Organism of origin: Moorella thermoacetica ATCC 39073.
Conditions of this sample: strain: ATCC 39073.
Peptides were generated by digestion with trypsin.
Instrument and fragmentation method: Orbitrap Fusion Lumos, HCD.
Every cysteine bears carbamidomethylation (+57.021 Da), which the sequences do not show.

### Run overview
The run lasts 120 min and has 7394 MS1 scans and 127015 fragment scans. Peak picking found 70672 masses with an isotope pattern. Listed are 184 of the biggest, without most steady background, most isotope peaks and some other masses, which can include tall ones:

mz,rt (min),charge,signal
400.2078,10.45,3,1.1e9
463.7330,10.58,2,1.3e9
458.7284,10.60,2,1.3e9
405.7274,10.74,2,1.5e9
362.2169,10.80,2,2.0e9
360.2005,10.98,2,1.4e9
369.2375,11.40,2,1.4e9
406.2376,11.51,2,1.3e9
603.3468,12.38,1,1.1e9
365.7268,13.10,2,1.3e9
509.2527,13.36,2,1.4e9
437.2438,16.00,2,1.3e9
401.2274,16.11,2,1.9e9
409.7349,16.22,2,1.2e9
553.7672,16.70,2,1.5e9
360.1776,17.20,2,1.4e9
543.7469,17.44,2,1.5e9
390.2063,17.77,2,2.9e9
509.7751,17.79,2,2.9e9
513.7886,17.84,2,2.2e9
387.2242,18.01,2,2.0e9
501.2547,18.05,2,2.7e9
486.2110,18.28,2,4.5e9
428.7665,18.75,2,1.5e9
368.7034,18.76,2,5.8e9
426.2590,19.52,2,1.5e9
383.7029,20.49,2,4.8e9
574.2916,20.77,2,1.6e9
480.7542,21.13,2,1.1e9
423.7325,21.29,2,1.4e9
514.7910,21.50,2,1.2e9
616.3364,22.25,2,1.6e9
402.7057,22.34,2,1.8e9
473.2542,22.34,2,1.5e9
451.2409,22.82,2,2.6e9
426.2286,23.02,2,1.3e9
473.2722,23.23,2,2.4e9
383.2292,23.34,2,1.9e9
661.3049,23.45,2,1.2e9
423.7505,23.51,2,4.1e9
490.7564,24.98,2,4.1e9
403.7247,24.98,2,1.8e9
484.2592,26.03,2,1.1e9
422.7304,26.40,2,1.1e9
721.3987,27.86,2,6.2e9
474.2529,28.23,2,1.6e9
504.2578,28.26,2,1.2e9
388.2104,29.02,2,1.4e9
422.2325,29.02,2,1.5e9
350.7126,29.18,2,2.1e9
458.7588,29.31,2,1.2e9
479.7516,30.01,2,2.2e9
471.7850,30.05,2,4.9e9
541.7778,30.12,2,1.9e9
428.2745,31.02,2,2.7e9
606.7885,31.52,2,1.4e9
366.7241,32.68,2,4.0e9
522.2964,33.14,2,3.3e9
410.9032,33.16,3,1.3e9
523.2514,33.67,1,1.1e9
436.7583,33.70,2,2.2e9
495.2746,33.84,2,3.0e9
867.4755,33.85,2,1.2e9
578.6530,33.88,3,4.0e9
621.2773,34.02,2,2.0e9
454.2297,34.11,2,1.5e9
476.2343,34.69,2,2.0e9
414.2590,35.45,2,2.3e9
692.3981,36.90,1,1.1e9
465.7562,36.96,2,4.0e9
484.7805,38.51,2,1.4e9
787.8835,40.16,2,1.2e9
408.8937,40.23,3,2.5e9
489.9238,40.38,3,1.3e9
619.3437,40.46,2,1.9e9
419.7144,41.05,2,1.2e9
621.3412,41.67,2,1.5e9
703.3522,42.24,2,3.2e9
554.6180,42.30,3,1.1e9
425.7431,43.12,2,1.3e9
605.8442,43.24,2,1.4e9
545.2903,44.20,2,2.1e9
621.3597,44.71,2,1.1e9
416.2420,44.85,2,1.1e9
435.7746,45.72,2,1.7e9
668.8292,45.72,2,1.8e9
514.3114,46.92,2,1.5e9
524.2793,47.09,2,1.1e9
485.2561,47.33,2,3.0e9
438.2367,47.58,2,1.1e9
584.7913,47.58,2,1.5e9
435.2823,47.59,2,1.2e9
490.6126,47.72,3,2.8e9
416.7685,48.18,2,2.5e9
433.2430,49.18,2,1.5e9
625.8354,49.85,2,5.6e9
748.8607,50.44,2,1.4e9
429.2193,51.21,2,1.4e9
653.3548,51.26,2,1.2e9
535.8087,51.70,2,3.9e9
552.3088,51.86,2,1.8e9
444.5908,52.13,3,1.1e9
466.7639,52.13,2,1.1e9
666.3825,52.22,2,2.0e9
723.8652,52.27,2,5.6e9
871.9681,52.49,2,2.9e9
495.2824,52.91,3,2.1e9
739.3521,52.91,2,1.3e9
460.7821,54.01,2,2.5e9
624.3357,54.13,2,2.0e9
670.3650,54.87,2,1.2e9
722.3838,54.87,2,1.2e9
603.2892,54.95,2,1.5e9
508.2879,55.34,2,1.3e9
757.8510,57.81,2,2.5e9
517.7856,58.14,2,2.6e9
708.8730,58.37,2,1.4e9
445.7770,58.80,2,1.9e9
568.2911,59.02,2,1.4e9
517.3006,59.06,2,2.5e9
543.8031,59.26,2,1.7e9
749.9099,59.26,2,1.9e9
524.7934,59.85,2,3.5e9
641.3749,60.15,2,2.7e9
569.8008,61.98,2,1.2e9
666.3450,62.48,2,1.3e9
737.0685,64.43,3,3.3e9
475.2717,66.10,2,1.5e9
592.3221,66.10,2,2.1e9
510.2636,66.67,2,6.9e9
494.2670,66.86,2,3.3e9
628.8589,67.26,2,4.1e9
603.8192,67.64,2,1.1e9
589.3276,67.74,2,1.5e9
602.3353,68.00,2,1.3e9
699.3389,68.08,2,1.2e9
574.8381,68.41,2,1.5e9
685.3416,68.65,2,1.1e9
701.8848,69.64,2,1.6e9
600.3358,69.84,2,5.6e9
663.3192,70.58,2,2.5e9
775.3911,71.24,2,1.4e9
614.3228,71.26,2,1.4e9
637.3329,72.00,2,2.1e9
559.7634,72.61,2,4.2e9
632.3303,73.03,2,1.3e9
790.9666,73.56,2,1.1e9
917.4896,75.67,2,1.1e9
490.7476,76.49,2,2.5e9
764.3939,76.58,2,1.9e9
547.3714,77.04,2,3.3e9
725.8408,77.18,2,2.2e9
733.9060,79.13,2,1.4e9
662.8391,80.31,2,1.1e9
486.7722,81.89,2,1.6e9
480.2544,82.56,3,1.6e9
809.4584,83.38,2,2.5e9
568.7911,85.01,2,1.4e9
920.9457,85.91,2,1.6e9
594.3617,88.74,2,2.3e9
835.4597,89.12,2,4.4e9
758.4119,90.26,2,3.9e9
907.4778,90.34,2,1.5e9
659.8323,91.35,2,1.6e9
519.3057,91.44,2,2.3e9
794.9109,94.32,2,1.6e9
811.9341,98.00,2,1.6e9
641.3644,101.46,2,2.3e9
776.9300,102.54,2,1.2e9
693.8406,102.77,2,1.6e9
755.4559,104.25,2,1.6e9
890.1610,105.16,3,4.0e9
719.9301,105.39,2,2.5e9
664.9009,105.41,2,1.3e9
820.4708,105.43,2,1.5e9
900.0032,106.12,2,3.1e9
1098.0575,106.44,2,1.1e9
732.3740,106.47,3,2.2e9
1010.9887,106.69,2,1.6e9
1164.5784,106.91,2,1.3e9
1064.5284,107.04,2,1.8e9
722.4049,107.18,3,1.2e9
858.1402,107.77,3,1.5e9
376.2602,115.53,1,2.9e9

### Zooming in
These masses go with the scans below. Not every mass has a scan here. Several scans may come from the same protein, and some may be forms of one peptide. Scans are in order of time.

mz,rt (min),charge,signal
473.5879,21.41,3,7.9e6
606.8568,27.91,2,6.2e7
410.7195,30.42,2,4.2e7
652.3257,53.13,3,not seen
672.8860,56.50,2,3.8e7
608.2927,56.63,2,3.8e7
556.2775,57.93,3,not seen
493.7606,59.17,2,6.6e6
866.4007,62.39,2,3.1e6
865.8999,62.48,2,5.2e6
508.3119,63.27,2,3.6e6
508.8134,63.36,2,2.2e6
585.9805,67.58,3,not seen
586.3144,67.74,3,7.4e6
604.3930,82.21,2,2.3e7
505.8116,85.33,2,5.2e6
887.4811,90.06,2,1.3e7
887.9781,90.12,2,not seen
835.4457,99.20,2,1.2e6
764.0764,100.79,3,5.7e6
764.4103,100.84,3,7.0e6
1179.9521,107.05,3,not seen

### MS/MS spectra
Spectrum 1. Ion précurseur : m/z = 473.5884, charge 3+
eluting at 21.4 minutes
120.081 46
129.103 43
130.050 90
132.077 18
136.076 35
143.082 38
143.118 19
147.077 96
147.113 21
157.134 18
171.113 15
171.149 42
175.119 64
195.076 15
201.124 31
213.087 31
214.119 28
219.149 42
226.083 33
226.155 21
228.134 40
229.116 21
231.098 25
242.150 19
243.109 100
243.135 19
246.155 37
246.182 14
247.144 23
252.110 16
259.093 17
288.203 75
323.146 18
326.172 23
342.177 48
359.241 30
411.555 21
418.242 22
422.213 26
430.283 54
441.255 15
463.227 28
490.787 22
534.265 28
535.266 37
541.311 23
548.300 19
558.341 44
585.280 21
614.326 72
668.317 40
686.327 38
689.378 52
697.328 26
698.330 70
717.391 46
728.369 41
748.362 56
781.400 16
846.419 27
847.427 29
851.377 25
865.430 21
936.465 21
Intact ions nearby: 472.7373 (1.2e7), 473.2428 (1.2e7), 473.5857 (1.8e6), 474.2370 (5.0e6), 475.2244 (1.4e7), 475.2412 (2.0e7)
Top candidate: AAAAVVAHNPGGDLR
Probability: 99%
Labelled peaks:
| m/z | ion |
|---|---|
| 143.082 | b(2) |
| 175.119 | y(1) |
| 214.119 | b(3) |
| 288.203 | y(2) |
| 614.326 | y(6) |
| 728.369 | y(7) |
| 865.430 | y(8) |
| 936.465 | y(9) |

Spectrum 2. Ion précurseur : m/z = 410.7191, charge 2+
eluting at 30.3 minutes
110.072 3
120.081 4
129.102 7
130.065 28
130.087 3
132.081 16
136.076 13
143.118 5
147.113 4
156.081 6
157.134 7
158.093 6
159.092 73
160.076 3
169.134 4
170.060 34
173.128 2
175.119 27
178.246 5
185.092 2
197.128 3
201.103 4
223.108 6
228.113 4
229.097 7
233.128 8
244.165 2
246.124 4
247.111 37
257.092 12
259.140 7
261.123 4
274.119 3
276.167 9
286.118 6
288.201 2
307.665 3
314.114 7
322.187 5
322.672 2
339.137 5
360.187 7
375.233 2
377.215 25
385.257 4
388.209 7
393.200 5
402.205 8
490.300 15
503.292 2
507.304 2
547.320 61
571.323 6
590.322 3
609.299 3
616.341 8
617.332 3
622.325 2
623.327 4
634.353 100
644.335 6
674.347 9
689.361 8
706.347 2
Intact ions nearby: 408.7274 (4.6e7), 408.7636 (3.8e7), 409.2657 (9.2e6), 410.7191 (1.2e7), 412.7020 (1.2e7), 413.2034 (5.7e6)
Top candidate: WSGLTTR
Probability: 99%
Labelled peaks:
| m/z | ion |
|---|---|
| 158.093 | y(1)-NH3 |
| 159.092 | imm. W |
| 175.119 | y(1) |
| 246.124 | a(2) |
| 259.140 | y(2)-NH3 |
| 274.119 | b(2) |
| 276.167 | y(2) |
| 360.187 | y(3)-NH3 |
| 377.215 | y(3) |
| 402.205 | precursor-NH3^2 |
| 490.300 | y(4) |
| 547.320 | y(5) |
| 616.341 | y(6)-H2O |
| 617.332 | y(6)-NH3 |
| 634.353 | y(6) |

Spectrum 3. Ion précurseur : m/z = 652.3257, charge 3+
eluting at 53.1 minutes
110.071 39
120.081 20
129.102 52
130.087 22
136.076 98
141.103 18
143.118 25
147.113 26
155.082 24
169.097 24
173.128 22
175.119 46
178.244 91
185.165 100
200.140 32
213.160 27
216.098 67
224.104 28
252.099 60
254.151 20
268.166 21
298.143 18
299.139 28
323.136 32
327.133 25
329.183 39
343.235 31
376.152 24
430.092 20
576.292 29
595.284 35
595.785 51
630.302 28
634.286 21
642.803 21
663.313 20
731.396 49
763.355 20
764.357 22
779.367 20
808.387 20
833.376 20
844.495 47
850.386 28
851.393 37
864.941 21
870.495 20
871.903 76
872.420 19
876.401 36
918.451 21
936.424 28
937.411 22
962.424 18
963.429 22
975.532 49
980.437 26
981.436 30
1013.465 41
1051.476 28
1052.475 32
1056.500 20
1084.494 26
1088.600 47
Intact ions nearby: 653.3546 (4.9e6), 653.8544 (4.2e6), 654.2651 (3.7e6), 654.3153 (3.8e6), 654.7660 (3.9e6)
Top candidate: LVGGATMLQAHGQDGGTWR
Probability: 90%
Labelled peaks:
| m/z | ion |
|---|---|
| 110.071 | imm. H |
| 175.119 | y(1) |
| 185.165 | a(2) |
| 213.160 | b(2) |
| 216.098 | int GGT |
| 576.292 | y(5) |
| 663.313 | y(12)^2 |
| 779.367 | y(14)^2 |
| 871.903 | y(17)^2 |
| 876.401 | y(8) |
| 1013.465 | y(9) |
| 1084.494 | y(10) |

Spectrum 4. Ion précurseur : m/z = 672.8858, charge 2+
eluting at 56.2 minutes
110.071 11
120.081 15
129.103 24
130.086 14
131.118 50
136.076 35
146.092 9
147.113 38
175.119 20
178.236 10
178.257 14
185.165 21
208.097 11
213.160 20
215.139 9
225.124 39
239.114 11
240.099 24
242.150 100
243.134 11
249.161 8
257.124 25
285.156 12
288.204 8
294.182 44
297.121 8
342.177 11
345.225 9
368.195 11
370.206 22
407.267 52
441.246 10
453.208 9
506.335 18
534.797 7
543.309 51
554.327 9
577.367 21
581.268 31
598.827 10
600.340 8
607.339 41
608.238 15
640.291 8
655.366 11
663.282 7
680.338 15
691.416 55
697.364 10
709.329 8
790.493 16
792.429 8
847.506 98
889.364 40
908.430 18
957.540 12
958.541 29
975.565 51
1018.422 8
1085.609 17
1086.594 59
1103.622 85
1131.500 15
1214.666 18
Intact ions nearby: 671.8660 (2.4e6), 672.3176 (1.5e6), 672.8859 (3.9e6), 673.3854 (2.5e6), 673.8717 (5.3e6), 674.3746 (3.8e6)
Top candidate: LQQQGVNAVLFK
Probability: 99%
Labelled peaks:
| m/z | ion |
|---|---|
| 120.081 | imm. F |
| 129.103 | y(1)-H2O |
| 130.086 | y(1)-NH3 |
| 147.113 | y(1) |
| 185.165 | int VL-CO |
| 213.160 | int VL |
| 225.124 | b(2)-NH3 |
| 242.150 | b(2) |
| 257.124 | int QQ |
| 285.156 | int QGV |
| 294.182 | y(2) |
| 342.177 | int GVNA |
| 370.206 | b(3) |
| 407.267 | y(3) |
| 506.335 | y(4) |
| 577.367 | y(5) |
| 691.416 | y(6) |
| 847.506 | y(8) |
| 958.541 | y(9)-NH3 |
| 975.565 | y(9) |
| 1086.594 | y(10)-NH3 |
| 1103.622 | y(10) |
| 1214.666 | y(11)-NH3 |

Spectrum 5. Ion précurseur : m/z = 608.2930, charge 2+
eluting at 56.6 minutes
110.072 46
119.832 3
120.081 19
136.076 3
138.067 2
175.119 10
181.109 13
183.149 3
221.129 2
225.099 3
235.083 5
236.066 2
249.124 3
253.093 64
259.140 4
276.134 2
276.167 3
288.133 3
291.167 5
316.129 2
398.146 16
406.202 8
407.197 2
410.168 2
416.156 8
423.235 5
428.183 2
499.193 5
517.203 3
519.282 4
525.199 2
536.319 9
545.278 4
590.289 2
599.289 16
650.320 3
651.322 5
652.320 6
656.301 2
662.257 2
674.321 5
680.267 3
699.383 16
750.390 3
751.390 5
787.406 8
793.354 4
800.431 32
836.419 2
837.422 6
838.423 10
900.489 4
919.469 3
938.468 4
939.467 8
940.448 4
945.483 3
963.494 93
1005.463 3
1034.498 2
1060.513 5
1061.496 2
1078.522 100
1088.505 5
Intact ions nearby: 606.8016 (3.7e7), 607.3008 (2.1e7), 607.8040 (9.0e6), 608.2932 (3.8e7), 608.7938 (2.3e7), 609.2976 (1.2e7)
Top candidate: HDYTYLFTR
Probability: 99%
Labelled peaks:
| m/z | ion |
|---|---|
| 110.072 | imm. H |
| 120.081 | imm. F |
| 136.076 | imm. Y |
| 175.119 | y(1) |
| 221.129 | int FT-CO |
| 225.099 | a(2) |
| 235.083 | b(2)-H2O |
| 249.124 | int FT |
| 253.093 | b(2) |
| 259.140 | y(2)-NH3 |
| 276.167 | y(2) |
| 398.146 | b(3)-H2O |
| 416.156 | b(3) |
| 423.235 | y(3) |
| 428.183 | int YTY |
| 499.193 | b(4)-H2O |
| 517.203 | b(4) |
| 536.319 | y(4) |
| 599.289 | precursor-H2O^2 |
| 662.257 | b(5)-H2O |
| 680.267 | b(5) |
| 699.383 | y(5) |
| 793.354 | b(6) |
| 800.431 | y(6) |
| 945.483 | y(7)-H2O |
| 963.494 | y(7) |
| 1060.513 | y(8)-H2O |
| 1061.496 | y(8)-NH3 |
| 1078.522 | y(8) |
Apparently also in the isolation window: AGFTSVMIDGSK [z=2] - b(3) 276.134, y(3) 291.167, y(6) 650.320, y(8) 836.419

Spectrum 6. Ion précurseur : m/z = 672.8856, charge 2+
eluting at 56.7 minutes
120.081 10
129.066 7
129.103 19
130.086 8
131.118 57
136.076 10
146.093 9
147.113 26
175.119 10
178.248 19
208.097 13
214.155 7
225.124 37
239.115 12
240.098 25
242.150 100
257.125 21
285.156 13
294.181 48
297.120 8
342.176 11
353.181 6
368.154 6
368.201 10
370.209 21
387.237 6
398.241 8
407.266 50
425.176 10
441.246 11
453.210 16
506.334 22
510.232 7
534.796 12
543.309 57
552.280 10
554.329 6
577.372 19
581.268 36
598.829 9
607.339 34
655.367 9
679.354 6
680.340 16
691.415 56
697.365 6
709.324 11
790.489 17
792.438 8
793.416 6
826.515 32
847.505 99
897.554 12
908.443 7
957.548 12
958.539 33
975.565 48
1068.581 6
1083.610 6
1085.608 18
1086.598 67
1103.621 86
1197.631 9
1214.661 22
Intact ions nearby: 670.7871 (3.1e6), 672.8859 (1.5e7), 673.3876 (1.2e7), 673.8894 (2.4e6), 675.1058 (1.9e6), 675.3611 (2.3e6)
The same precursor as scan 4 and at about the same time. The peaks in common include that scan's y(2), y(3), y(4), y(5), y(6), y(8), y(9) and y(10).
Top candidate: LQQQGVNAVLFK
Probability: 99%
Labelled peaks:
| m/z | ion |
|---|---|
| 120.081 | imm. F |
| 129.103 | y(1)-H2O |
| 130.086 | y(1)-NH3 |
| 147.113 | y(1) |
| 214.155 | a(2) |
| 225.124 | b(2)-NH3 |
| 242.150 | b(2) |
| 257.125 | int QQ |
| 285.156 | int QGV |
| 294.181 | y(2) |
| 342.176 | int GVNA |
| 353.181 | b(3)-NH3 |
| 370.209 | b(3) |
| 398.241 | int NAVL |
| 407.266 | y(3) |
| 506.334 | y(4) |
| 577.372 | y(5) |
| 691.415 | y(6) |
| 790.489 | y(7) |
| 847.505 | y(8) |
| 958.539 | y(9)-NH3 |
| 975.565 | y(9) |
| 1086.598 | y(10)-NH3 |
| 1103.621 | y(10) |
| 1214.661 | y(11)-NH3 |

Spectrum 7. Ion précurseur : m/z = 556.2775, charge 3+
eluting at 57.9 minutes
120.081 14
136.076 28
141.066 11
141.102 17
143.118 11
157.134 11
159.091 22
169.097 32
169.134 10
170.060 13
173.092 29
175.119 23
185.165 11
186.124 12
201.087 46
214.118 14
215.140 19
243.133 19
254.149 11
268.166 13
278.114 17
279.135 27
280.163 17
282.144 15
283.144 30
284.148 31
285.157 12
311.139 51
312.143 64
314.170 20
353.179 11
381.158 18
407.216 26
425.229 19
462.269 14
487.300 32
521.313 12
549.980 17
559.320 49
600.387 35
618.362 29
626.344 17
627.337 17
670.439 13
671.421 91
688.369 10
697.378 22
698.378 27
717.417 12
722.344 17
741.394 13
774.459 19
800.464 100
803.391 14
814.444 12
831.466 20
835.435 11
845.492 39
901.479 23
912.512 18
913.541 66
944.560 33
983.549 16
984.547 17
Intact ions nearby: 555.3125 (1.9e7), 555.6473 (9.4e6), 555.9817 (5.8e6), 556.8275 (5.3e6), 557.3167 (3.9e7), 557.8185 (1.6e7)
Top candidate: WAGEHGLLDEPSISR
Probability: 90%
Labelled peaks:
| m/z | ion |
|---|---|
| 159.091 | imm. W |
| 175.119 | y(1) |
| 280.163 | y(5)^2 |
| 462.269 | y(4) |
| 559.320 | y(5) |
| 688.369 | y(6) |
| 803.391 | y(7) |
Apparently also in the isolation window: APVAGVAMGLVK [z=2] - b(2) 169.097, b(3) 268.166, y(6) 618.362, y(8) 774.459, y(9) 845.492, y(10) 944.560

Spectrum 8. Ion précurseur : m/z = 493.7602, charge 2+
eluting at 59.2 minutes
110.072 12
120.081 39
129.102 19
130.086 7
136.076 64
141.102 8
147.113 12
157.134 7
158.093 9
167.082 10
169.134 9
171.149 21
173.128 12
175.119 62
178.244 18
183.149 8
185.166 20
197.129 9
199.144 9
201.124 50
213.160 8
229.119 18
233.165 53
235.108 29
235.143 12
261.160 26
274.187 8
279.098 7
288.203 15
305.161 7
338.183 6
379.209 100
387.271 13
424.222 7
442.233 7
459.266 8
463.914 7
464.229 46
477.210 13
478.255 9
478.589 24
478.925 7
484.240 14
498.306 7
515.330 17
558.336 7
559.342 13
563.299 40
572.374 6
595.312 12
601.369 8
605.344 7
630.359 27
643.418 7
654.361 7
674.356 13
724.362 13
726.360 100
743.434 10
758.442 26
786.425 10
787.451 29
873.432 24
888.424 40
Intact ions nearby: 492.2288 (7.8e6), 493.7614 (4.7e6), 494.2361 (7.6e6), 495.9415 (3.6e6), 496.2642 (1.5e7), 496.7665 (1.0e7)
Top candidate: LFYVGMTR
Probability: 90%
Labelled peaks:
| m/z | ion |
|---|---|
| 120.081 | imm. F |
| 136.076 | imm. Y |
| 158.093 | y(1)-NH3 |
| 175.119 | y(1) |
| 233.165 | a(2) |
| 261.160 | b(2) |
| 424.222 | b(3) |
| 464.229 | y(4) |
| 563.299 | y(5) |
| 726.360 | y(6) |
| 873.432 | y(7) |

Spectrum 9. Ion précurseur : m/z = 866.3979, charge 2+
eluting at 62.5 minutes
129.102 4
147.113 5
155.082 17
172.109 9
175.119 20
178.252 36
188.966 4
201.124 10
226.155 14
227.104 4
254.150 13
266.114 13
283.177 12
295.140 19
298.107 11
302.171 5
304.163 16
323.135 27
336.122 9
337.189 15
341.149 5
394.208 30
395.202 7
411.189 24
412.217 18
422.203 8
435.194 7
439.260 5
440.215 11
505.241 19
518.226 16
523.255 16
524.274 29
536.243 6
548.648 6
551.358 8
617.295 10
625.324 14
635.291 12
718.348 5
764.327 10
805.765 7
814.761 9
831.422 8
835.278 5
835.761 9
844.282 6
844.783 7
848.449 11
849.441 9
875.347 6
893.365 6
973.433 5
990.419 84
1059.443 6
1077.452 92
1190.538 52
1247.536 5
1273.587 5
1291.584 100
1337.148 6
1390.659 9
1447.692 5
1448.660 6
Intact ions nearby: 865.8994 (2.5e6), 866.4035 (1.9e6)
Top candidate: EGPGVTLSPEEMAEER selected as M+1
Probability: 99%
Labelled peaks:
| m/z | ion |
|---|---|
| 155.082 | int GP |
| 175.119 | y(1) |
| 201.124 | int VT |
| 227.104 | int PE |
| 254.150 | int PGV |
| 266.114 | b(3)-H2O |
| 302.171 | int TLS |
| 304.163 | y(2) |
| 323.135 | b(4)-H2O |
| 341.149 | b(4) |
| 412.217 | a(5) |
| 422.203 | b(5)-H2O |
| 440.215 | b(5) |
| 523.255 | b(6)-H2O |
| 635.291 | y(5) |
| 764.327 | y(6) |
| 875.347 | y(7)-H2O |
| 893.365 | y(7) |
| 990.419 | y(8) |
| 1059.443 | y(9)-H2O |
| 1077.452 | y(9) |
| 1190.538 | y(10) |
| 1273.587 | y(11)-H2O |
| 1291.584 | y(11) |
| 1390.659 | y(12) |
| 1447.692 | y(13) |

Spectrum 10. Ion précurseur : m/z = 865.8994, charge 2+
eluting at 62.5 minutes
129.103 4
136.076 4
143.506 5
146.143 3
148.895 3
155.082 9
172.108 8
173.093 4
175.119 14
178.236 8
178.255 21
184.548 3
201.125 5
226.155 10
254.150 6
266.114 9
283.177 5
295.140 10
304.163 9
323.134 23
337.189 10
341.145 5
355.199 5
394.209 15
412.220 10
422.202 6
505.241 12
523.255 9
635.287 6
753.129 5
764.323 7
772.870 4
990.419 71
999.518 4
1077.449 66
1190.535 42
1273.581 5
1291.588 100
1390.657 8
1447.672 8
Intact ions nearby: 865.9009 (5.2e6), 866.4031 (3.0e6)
Top candidate: EGPGVTLSPEEMAEER
Probability: 99%
Labelled peaks:
| m/z | ion |
|---|---|
| 155.082 | int GP |
| 175.119 | y(1) |
| 201.125 | int VT |
| 254.150 | int PGV |
| 266.114 | b(3)-H2O |
| 304.163 | y(2) |
| 323.134 | b(4)-H2O |
| 341.145 | b(4) |
| 355.199 | int PGVT |
| 422.202 | b(5)-H2O |
| 523.255 | b(6)-H2O |
| 635.287 | y(5) |
| 764.323 | y(6) |
| 772.870 | y(14)^2 |
| 990.419 | y(8) |
| 1077.449 | y(9) |
| 1190.535 | y(10) |
| 1273.581 | y(11)-H2O |
| 1291.588 | y(11) |
| 1390.657 | y(12) |
| 1447.672 | y(13) |

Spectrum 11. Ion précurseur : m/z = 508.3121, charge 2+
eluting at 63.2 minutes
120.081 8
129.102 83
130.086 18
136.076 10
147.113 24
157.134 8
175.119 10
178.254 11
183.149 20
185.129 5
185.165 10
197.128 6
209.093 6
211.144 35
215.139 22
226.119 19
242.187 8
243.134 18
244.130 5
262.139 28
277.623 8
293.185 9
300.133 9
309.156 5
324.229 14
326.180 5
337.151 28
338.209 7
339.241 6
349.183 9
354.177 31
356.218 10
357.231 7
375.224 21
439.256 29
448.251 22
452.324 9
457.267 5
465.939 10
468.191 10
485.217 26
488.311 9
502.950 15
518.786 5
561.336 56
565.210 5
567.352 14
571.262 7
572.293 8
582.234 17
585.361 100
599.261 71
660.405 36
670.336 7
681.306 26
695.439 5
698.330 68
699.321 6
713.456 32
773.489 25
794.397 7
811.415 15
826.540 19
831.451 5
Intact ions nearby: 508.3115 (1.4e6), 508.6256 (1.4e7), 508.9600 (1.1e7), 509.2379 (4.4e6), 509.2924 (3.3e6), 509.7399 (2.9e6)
Top candidate: ELLVLVSSR
Probability: 99%
Labelled peaks:
| m/z | ion |
|---|---|
| 175.119 | y(1) |
| 215.139 | a(2) |
| 243.134 | b(2) |
| 338.209 | b(3)-H2O |
| 349.183 | y(3) |
| 356.218 | b(3) |
| 448.251 | y(4) |
| 561.336 | y(5) |
| 660.405 | y(6) |
| 773.489 | y(7) |

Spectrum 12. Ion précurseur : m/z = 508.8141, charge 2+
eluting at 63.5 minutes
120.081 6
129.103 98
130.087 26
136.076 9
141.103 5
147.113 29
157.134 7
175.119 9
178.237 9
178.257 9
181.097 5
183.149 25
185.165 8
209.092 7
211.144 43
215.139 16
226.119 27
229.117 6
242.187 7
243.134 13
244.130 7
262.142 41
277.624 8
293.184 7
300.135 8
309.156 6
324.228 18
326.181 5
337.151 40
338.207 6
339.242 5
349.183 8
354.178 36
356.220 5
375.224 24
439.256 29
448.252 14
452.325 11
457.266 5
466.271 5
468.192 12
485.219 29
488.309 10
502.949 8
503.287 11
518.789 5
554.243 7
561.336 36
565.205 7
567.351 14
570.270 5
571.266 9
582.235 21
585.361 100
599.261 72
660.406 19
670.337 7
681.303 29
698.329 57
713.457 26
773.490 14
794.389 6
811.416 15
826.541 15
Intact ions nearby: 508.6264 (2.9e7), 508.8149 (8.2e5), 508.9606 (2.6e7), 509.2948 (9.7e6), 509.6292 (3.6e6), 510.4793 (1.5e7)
Top candidate: ELLVLVSSR selected as M+1
Probability: 90%
Labelled peaks:
| m/z | ion |
|---|---|
| 175.119 | y(1) |
| 215.139 | a(2) |
| 243.134 | b(2) |
| 338.207 | b(3)-H2O |
| 349.183 | y(3) |
| 356.220 | b(3) |
| 448.252 | y(4) |
| 561.336 | y(5) |
| 660.406 | y(6) |
| 773.490 | y(7) |

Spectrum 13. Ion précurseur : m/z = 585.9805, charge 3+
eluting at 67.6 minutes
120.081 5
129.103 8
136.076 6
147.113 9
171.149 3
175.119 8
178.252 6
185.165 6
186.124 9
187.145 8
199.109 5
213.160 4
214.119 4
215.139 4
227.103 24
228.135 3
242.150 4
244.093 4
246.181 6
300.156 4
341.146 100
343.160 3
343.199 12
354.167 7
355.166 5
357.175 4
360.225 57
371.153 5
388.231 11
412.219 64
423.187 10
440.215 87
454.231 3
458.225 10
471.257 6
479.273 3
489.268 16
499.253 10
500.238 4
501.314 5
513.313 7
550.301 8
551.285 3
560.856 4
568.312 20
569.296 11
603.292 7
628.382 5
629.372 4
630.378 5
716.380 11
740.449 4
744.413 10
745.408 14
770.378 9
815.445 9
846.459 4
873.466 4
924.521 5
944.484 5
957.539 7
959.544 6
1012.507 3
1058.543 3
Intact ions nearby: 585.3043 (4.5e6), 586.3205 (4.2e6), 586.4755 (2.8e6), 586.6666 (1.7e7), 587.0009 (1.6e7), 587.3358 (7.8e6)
Top candidate: DRELAGQLELQLENK
Probability: 40%
Other candidates: something else (confidence 60%)
Labelled peaks:
| m/z | ion |
|---|---|
| 129.103 | y(1)-H2O |
| 147.113 | y(1) |
| 744.413 | y(6) |
| 770.378 | b(7) |
| 873.466 | y(7) |
| 1012.507 | b(9) |

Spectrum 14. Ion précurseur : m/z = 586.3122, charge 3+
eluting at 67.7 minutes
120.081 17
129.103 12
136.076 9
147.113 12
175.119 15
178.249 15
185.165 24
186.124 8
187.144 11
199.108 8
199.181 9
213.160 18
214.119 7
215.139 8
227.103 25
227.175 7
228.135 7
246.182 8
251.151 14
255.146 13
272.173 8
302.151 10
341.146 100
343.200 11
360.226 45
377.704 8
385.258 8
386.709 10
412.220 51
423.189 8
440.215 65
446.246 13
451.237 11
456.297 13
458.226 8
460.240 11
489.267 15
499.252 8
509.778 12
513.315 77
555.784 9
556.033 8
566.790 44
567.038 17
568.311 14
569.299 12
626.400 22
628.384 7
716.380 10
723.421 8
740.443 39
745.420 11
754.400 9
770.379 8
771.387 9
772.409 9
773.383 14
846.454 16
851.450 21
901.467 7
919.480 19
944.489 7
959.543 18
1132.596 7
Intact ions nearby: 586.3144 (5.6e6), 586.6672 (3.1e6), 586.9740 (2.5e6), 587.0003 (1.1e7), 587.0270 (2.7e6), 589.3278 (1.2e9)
Top candidate: DRELAGQLELQLENK selected as M+1
Probability: 15%
Other candidates: DRELAGQLELQLEN(+0.98)K (confidence 10%); something else (confidence 75%)
A deamidated peptide is hard to tell from a heavier isotope of the unmodified one.
Labelled peaks under the best match:
| m/z | ion |
|---|---|
| 129.103 | y(1)-H2O |
| 147.113 | y(1) |
| 770.379 | b(7) |
| 771.387 | b(7) 13C |

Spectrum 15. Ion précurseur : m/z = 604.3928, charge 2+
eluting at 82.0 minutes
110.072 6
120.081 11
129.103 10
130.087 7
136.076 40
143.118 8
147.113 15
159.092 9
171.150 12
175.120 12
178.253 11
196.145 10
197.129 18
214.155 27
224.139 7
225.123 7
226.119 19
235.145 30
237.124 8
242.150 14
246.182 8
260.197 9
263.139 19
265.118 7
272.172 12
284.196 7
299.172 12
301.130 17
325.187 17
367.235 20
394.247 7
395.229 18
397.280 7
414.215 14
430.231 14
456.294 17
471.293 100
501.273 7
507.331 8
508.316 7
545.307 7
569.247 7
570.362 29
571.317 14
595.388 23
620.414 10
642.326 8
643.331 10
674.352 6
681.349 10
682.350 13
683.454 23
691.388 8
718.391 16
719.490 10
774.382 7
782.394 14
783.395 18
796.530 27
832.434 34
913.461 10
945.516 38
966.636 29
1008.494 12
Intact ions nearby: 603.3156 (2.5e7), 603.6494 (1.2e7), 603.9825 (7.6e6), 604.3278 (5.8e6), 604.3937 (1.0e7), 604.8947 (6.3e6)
Top candidate: QLGLLIVPQVK
Probability: 99%
Labelled peaks:
| m/z | ion |
|---|---|
| 129.103 | y(1)-H2O |
| 130.087 | y(1)-NH3 |
| 147.113 | y(1) |
| 214.155 | a(2) |
| 224.139 | b(2)-H2O |
| 225.123 | b(2)-NH3 |
| 242.150 | b(2) |
| 246.182 | y(2) |
| 284.196 | int LGL |
| 299.172 | b(3) |
| 325.187 | int VPQ |
| 394.247 | b(4)-H2O |
| 395.229 | b(4)-NH3 |
| 397.280 | int LGLL |
| 471.293 | y(4) |
| 507.331 | b(5)-H2O |
| 508.316 | b(5)-NH3 |
| 570.362 | y(5) |
| 595.388 | precursor-H2O^2 |
| 620.414 | b(6)-H2O |
| 796.530 | y(7) |
| 966.636 | y(9) |
Apparently also in the isolation window: YHLIDVGNITYEELK [z=3] - y(2) 260.197, b(2) 301.130, b(3) 414.215, b(5) 642.326, y(5) 681.349, y(6) 782.394

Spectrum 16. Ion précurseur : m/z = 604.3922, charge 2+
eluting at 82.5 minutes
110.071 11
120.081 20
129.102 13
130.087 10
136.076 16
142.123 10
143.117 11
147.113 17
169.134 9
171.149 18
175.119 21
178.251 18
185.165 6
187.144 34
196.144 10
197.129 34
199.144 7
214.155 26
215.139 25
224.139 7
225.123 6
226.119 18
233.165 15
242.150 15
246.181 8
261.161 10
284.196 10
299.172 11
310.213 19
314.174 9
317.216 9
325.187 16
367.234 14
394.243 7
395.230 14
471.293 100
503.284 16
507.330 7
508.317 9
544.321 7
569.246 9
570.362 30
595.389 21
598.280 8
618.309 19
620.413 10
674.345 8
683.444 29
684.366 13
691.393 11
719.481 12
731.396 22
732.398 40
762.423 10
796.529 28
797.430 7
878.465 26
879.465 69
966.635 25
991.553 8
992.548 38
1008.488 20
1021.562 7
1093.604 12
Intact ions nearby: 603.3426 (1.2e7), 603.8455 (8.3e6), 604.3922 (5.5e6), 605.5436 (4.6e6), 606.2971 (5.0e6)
Same precursor as scan 15. Recurring here: that scan's b(2), b(3), y(1), y(2), y(4), y(5), y(7) and y(9).
Top candidate: QLGLLIVPQVK
Probability: 99%
Labelled peaks:
| m/z | ion |
|---|---|
| 129.102 | y(1)-H2O |
| 130.087 | y(1)-NH3 |
| 147.113 | y(1) |
| 214.155 | a(2) |
| 224.139 | b(2)-H2O |
| 225.123 | b(2)-NH3 |
| 242.150 | b(2) |
| 246.181 | y(2) |
| 284.196 | int LGL |
| 299.172 | b(3) |
| 310.213 | int IVP |
| 325.187 | int VPQ |
| 394.243 | b(4)-H2O |
| 395.230 | b(4)-NH3 |
| 471.293 | y(4) |
| 507.330 | b(5)-H2O |
| 508.317 | b(5)-NH3 |
| 570.362 | y(5) |
| 595.389 | precursor-H2O^2 |
| 620.413 | b(6)-H2O |
| 683.444 | y(6) |
| 719.481 | b(7)-H2O |
| 796.529 | y(7) |
| 966.635 | y(9) |
Apparently also in the isolation window: LTIFLDGEGIK [z=2] - b(2) 215.139, y(3) 317.216, y(5) 503.284, y(6) 618.309, y(7) 731.396, y(8) 878.465, y(9) 991.553

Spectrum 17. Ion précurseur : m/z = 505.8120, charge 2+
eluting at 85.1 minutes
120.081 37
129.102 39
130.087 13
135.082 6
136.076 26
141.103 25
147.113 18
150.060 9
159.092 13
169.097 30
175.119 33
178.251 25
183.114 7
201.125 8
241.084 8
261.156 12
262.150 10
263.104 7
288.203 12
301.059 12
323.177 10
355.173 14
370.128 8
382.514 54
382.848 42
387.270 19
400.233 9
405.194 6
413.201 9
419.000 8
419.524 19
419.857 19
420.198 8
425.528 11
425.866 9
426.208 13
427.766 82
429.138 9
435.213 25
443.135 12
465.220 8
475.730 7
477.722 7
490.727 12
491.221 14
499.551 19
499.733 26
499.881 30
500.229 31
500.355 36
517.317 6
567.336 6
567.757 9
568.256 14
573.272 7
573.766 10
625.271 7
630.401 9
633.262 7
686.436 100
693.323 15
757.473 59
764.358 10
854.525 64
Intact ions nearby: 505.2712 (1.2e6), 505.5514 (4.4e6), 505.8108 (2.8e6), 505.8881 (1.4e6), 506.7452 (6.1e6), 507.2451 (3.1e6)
Top candidate: GVPAWLVIR
Probability: 99%
Labelled peaks:
| m/z | ion |
|---|---|
| 129.102 | a(2) |
| 159.092 | imm. W |
| 175.119 | y(1) |
| 288.203 | y(2) |
| 387.270 | y(3) |
| 427.766 | y(7)^2 |
| 500.355 | y(4) |
| 686.436 | y(5) |
| 757.473 | y(6) |
| 854.525 | y(7) |

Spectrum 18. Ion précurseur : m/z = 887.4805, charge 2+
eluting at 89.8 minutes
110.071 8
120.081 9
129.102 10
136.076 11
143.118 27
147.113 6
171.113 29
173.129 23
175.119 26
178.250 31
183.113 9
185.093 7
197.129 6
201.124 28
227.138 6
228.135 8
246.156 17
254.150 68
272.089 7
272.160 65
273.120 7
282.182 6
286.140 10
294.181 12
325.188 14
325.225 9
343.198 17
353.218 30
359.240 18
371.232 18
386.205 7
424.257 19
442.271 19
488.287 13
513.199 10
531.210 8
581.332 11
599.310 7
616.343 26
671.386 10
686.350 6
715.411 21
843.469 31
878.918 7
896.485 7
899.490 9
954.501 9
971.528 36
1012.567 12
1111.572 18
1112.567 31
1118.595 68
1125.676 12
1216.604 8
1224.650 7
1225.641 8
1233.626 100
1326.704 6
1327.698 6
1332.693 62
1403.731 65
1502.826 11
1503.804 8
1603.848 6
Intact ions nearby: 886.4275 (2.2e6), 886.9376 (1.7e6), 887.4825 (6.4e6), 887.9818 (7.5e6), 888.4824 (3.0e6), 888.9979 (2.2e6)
Top candidate: AVTVAVDFQQVQELAR
Probability: 99%
Labelled peaks:
| m/z | ion |
|---|---|
| 120.081 | imm. F |
| 143.118 | a(2) |
| 171.113 | b(2) |
| 173.129 | int VT-CO |
| 175.119 | y(1) |
| 183.113 | int VT-H2O |
| 201.124 | int VT |
| 228.135 | int QV |
| 246.156 | y(2) |
| 254.150 | b(3)-H2O |
| 272.160 | b(3) |
| 286.140 | int AVD |
| 353.218 | b(4)-H2O |
| 359.240 | y(3) |
| 371.232 | b(4) |
| 424.257 | b(5)-H2O |
| 442.271 | b(5) |
| 488.287 | y(4) |
| 599.310 | y(5)-NH3 |
| 616.343 | y(5) |
| 715.411 | y(6) |
| 843.469 | y(7) |
| 954.501 | y(8)-NH3 |
| 971.528 | y(8) |
| 1118.595 | y(9) |
| 1216.604 | y(10)-NH3 |
| 1233.626 | y(10) |
| 1332.693 | y(11) |
| 1403.731 | y(12) |
| 1603.848 | y(14) |

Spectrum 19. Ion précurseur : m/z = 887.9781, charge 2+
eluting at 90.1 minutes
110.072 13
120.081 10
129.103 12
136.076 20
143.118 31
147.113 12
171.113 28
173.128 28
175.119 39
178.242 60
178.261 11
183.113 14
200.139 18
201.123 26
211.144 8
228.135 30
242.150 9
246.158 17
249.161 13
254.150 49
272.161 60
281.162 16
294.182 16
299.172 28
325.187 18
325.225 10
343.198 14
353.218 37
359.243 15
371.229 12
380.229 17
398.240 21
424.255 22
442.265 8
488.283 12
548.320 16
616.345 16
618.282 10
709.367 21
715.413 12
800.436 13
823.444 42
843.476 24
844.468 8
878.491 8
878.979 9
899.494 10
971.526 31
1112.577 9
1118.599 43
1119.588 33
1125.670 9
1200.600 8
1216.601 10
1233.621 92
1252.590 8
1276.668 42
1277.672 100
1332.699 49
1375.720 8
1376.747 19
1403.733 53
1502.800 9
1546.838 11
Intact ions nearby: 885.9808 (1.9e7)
Top candidate: AVTVAVDFQQVQELAR selected as M+1
Probability: 99%
Labelled peaks:
| m/z | ion |
|---|---|
| 120.081 | imm. F |
| 143.118 | a(2) |
| 171.113 | b(2) |
| 173.128 | int VT-CO |
| 175.119 | y(1) |
| 183.113 | int VT-H2O |
| 200.139 | int QV-CO |
| 201.123 | int VT |
| 228.135 | int QV |
| 246.158 | y(2) |
| 254.150 | b(3)-H2O |
| 272.161 | b(3) |
| 353.218 | b(4)-H2O |
| 359.243 | y(3) |
| 371.229 | b(4) |
| 424.255 | b(5)-H2O |
| 442.265 | b(5) |
| 488.283 | y(4) |
| 616.345 | y(5) |
| 715.413 | y(6) |
| 843.476 | y(7) |
| 878.979 | precursor-NH3^2 |
| 971.526 | y(8) |
| 1118.599 | y(9) |
| 1216.601 | y(10)-NH3 |
| 1233.621 | y(10) |
| 1332.699 | y(11) |
| 1403.733 | y(12) |
| 1502.800 | y(13) |

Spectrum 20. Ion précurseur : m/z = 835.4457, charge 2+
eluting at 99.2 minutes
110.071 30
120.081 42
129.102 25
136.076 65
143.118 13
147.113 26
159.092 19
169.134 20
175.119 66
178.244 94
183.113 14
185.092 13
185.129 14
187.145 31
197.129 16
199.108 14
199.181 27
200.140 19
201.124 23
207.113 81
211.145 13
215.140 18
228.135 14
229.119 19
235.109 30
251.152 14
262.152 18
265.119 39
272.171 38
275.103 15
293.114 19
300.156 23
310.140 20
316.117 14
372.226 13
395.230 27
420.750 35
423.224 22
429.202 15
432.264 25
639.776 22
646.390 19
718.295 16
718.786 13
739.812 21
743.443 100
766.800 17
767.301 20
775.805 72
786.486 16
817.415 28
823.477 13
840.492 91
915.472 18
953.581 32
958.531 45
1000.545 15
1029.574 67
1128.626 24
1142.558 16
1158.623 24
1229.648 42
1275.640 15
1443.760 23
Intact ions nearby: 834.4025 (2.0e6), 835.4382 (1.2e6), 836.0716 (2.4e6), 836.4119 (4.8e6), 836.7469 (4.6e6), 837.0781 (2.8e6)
Top candidate: EPTIADLQQEIWVK
Probability: 70%
Other candidates: something else (confidence 30%)
Labelled peaks:
| m/z | ion |
|---|---|
| 129.102 | y(1)-H2O |
| 147.113 | y(1) |
| 159.092 | imm. W |
| 199.108 | a(2) |
| 300.156 | a(3) |
| 310.140 | b(3)-H2O |
| 423.224 | b(4)-H2O |
| 432.264 | y(3) |
| 1158.623 | y(9) |
| 1229.648 | y(10) |
| 1443.760 | y(12) |

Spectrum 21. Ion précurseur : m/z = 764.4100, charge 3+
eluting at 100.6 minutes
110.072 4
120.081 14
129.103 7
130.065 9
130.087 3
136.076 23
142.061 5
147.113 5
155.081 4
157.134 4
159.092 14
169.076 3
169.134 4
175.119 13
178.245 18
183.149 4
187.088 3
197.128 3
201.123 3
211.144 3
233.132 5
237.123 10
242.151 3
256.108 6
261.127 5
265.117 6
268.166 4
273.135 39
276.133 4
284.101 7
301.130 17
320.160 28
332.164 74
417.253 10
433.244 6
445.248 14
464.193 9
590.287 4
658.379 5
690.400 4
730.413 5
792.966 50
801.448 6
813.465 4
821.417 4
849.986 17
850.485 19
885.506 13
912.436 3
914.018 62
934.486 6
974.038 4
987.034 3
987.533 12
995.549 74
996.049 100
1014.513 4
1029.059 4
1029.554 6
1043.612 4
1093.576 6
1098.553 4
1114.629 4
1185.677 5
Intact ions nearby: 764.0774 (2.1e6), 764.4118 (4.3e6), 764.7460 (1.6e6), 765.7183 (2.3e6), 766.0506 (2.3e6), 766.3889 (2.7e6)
Top candidate: NWYGANPATLAATLRPLAAYR selected as M+1
Probability: 90%
Labelled peaks:
| m/z | ion |
|---|---|
| 136.076 | imm. Y |
| 159.092 | imm. W |
| 175.119 | y(1) |
| 183.149 | int PL-CO |
| 211.144 | int PL |
| 273.135 | a(2) |
| 284.101 | b(2)-NH3 |
| 301.130 | b(2) |
| 464.193 | b(3) |
| 690.400 | y(6) |
| 792.966 | y(15)^2 |
| 849.986 | y(16)^2 |
| 850.485 | y(16)^2 13C |
| 885.506 | y(17)^2 |
| 914.018 | y(18)^2 |
| 987.034 | y(19)-NH3^2 |
| 987.533 | y(19)-NH3^2 13C |
| 995.549 | y(19)^2 |
| 996.049 | y(19)^2 13C |
| 1114.629 | y(10)-NH3 |
| 1185.677 | y(11)-NH3 |

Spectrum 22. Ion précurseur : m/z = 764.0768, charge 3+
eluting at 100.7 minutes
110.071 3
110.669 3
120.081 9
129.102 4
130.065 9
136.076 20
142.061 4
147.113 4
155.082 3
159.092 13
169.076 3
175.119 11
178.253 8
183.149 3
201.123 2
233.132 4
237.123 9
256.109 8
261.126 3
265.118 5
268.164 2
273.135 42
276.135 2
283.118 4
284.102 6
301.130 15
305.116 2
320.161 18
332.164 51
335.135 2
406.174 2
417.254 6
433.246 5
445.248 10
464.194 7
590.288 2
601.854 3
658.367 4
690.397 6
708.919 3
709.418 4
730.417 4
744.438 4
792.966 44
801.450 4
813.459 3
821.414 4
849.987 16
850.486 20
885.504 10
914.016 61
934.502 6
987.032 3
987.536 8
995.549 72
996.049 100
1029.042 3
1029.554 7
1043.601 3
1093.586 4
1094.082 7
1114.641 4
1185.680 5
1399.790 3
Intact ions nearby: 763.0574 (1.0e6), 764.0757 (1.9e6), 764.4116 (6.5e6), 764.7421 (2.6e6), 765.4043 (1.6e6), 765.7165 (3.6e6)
Top candidate: NWYGANPATLAATLRPLAAYR
Probability: 99%
Labelled peaks:
| m/z | ion |
|---|---|
| 136.076 | imm. Y |
| 159.092 | imm. W |
| 175.119 | y(1) |
| 273.135 | a(2) |
| 283.118 | b(2)-H2O |
| 284.102 | b(2)-NH3 |
| 301.130 | b(2) |
| 406.174 | int YGAN |
| 464.194 | b(3) |
| 601.854 | y(11)^2 |
| 690.397 | y(6) |
| 708.919 | y(13)^2 |
| 709.418 | y(13)^2 13C |
| 744.438 | y(14)^2 |
| 792.966 | y(15)^2 |
| 849.987 | y(16)^2 |
| 850.486 | y(16)^2 13C |
| 885.504 | y(17)^2 |
| 914.016 | y(18)^2 |
| 987.032 | y(19)-NH3^2 |
| 995.549 | y(19)^2 |
| 996.049 | y(19)^2 13C |
| 1043.601 | y(9)-NH3 |
| 1114.641 | y(10)-NH3 |
| 1185.680 | y(11)-NH3 |

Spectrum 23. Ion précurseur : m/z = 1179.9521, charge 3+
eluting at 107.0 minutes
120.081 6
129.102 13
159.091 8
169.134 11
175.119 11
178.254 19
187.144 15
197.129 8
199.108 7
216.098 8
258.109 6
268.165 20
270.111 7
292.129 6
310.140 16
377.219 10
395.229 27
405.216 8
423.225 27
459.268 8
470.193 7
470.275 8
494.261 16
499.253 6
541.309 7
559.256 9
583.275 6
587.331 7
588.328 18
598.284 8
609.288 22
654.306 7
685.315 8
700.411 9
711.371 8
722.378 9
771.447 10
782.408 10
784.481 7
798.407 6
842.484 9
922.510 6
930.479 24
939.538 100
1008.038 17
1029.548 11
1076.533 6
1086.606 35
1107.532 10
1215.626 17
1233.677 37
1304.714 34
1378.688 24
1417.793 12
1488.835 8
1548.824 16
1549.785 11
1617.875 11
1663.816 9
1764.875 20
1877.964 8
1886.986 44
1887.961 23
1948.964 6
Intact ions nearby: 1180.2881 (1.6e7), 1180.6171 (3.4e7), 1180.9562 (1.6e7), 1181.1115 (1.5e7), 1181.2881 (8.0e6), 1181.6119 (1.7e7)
Top candidate: EPTIADLQQEIWVKPGDEALAFFPAALQGQVR
Probability: 90%
Labelled peaks:
| m/z | ion |
|---|---|
| 120.081 | imm. F |
| 159.091 | imm. W |
| 175.119 | y(1) |
| 199.108 | a(2) |
| 258.109 | int QE |
| 270.111 | int PGD |
| 310.140 | b(3)-H2O |
| 423.225 | b(4)-H2O |
| 459.268 | y(4) |
| 470.275 | y(9)^2 |
| 494.261 | b(5)-H2O |
| 499.253 | int LQQE |
| 583.275 | int PGDEAL |
| 587.331 | y(5) |
| 609.288 | b(6)-H2O |
| 700.411 | y(6) |
| 722.378 | b(7)-H2O |
| 771.447 | y(7) |
| 842.484 | y(8) |
| 922.510 | y(9)-NH3 |
| 939.538 | y(9) |
| 1008.038 | y(19)^2 |
| 1086.606 | y(10) |
| 1107.532 | b(10)-H2O |
| 1233.677 | y(11) |
| 1304.714 | y(12) |
| 1417.793 | y(13) |
| 1488.835 | y(14) |
| 1617.875 | y(15) |
| 1886.986 | y(18) |
Apparently also in the isolation window: SQPVAITDGIYWVGAVDWNIR [z=2] - b(2) 216.098, y(4) 588.328, y(8) 930.479, y(9) 1029.548, y(10) 1215.626, y(11) 1378.688, y(14) 1663.816, y(15) 1764.875, y(16) 1877.964

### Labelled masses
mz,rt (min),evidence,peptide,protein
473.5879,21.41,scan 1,AAAAVVAHNPGGDLR,DNA 3'-5' helicase (Q2RLV0)
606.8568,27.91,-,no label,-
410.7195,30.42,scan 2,WSGLTTR,Uncharacterized protein (Q2RLZ0)
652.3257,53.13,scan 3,LVGGATMLQAHGQDGGTWR,DNA 3'-5' helicase (Q2RLV0)
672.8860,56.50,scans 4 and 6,LQQQGVNAVLFK,Uncharacterized protein (Q2RLZ0)
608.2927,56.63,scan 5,HDYTYLFTR,Uncharacterized protein (Q2RLZ0)
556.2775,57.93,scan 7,WAGEHGLLDEPSISR,DNA 3'-5' helicase (Q2RLV0)
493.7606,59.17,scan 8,LFYVGMTR,DNA 3'-5' helicase (Q2RLV0)
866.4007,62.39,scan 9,EGPGVTLSPEEMAEER selected as M+1,DNA 3'-5' helicase (Q2RLV0)
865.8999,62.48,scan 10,EGPGVTLSPEEMAEER,DNA 3'-5' helicase (Q2RLV0)
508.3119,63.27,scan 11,ELLVLVSSR,DNA 3'-5' helicase (Q2RLV0)
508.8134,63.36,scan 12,ELLVLVSSR selected as M+1,DNA 3'-5' helicase (Q2RLV0)
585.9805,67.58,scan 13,DRELAGQLELQLENK (only a guess),"Uncharacterized protein (Q2RLZ0), if the peptide is right"
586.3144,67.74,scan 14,DRELAGQLELQLENK selected as M+1 (only a guess),"Uncharacterized protein (Q2RLZ0), if the peptide is right"
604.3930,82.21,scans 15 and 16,QLGLLIVPQVK,Uncharacterized protein (Q2RLZ0)
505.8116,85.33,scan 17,GVPAWLVIR,DNA 3'-5' helicase (Q2RLV0)
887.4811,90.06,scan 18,AVTVAVDFQQVQELAR,Uncharacterized protein (Q2RLZ0)
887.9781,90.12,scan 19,AVTVAVDFQQVQELAR selected as M+1,Uncharacterized protein (Q2RLZ0)
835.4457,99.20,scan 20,EPTIADLQQEIWVK (uncertain),"Uncharacterized protein (Q2RLZ0), if the peptide is right"
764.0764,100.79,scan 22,NWYGANPATLAATLRPLAAYR,Uncharacterized protein (Q2RLZ0)
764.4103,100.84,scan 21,NWYGANPATLAATLRPLAAYR selected as M+1,Uncharacterized protein (Q2RLZ0)
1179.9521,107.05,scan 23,EPTIADLQQEIWVKPGDEALAFFPAALQGQVR,Uncharacterized protein (Q2RLZ0)

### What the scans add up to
- Scans 1, 3, 7, 8, 9, 10, 11, 12 and 17: 7 peptides of DNA 3'-5' helicase (Moth_0254, Q2RLV0). These scans cover residues 830-844, 905-923, 1023-1031, 1063-1077, 1146-1161, 1163-1170 and 1173-1181 of its 1232 residues.
- Scans 2, 4, 5, 6, 15, 16, 18, 19, 21, 22 and 23: 7 peptides of Uncharacterized protein (Moth_0214, Q2RLZ0). These scans cover residues 37-59, 65-117 and 174-205 of its 636 residues. Scans 13, 14 and 20 may belong here too.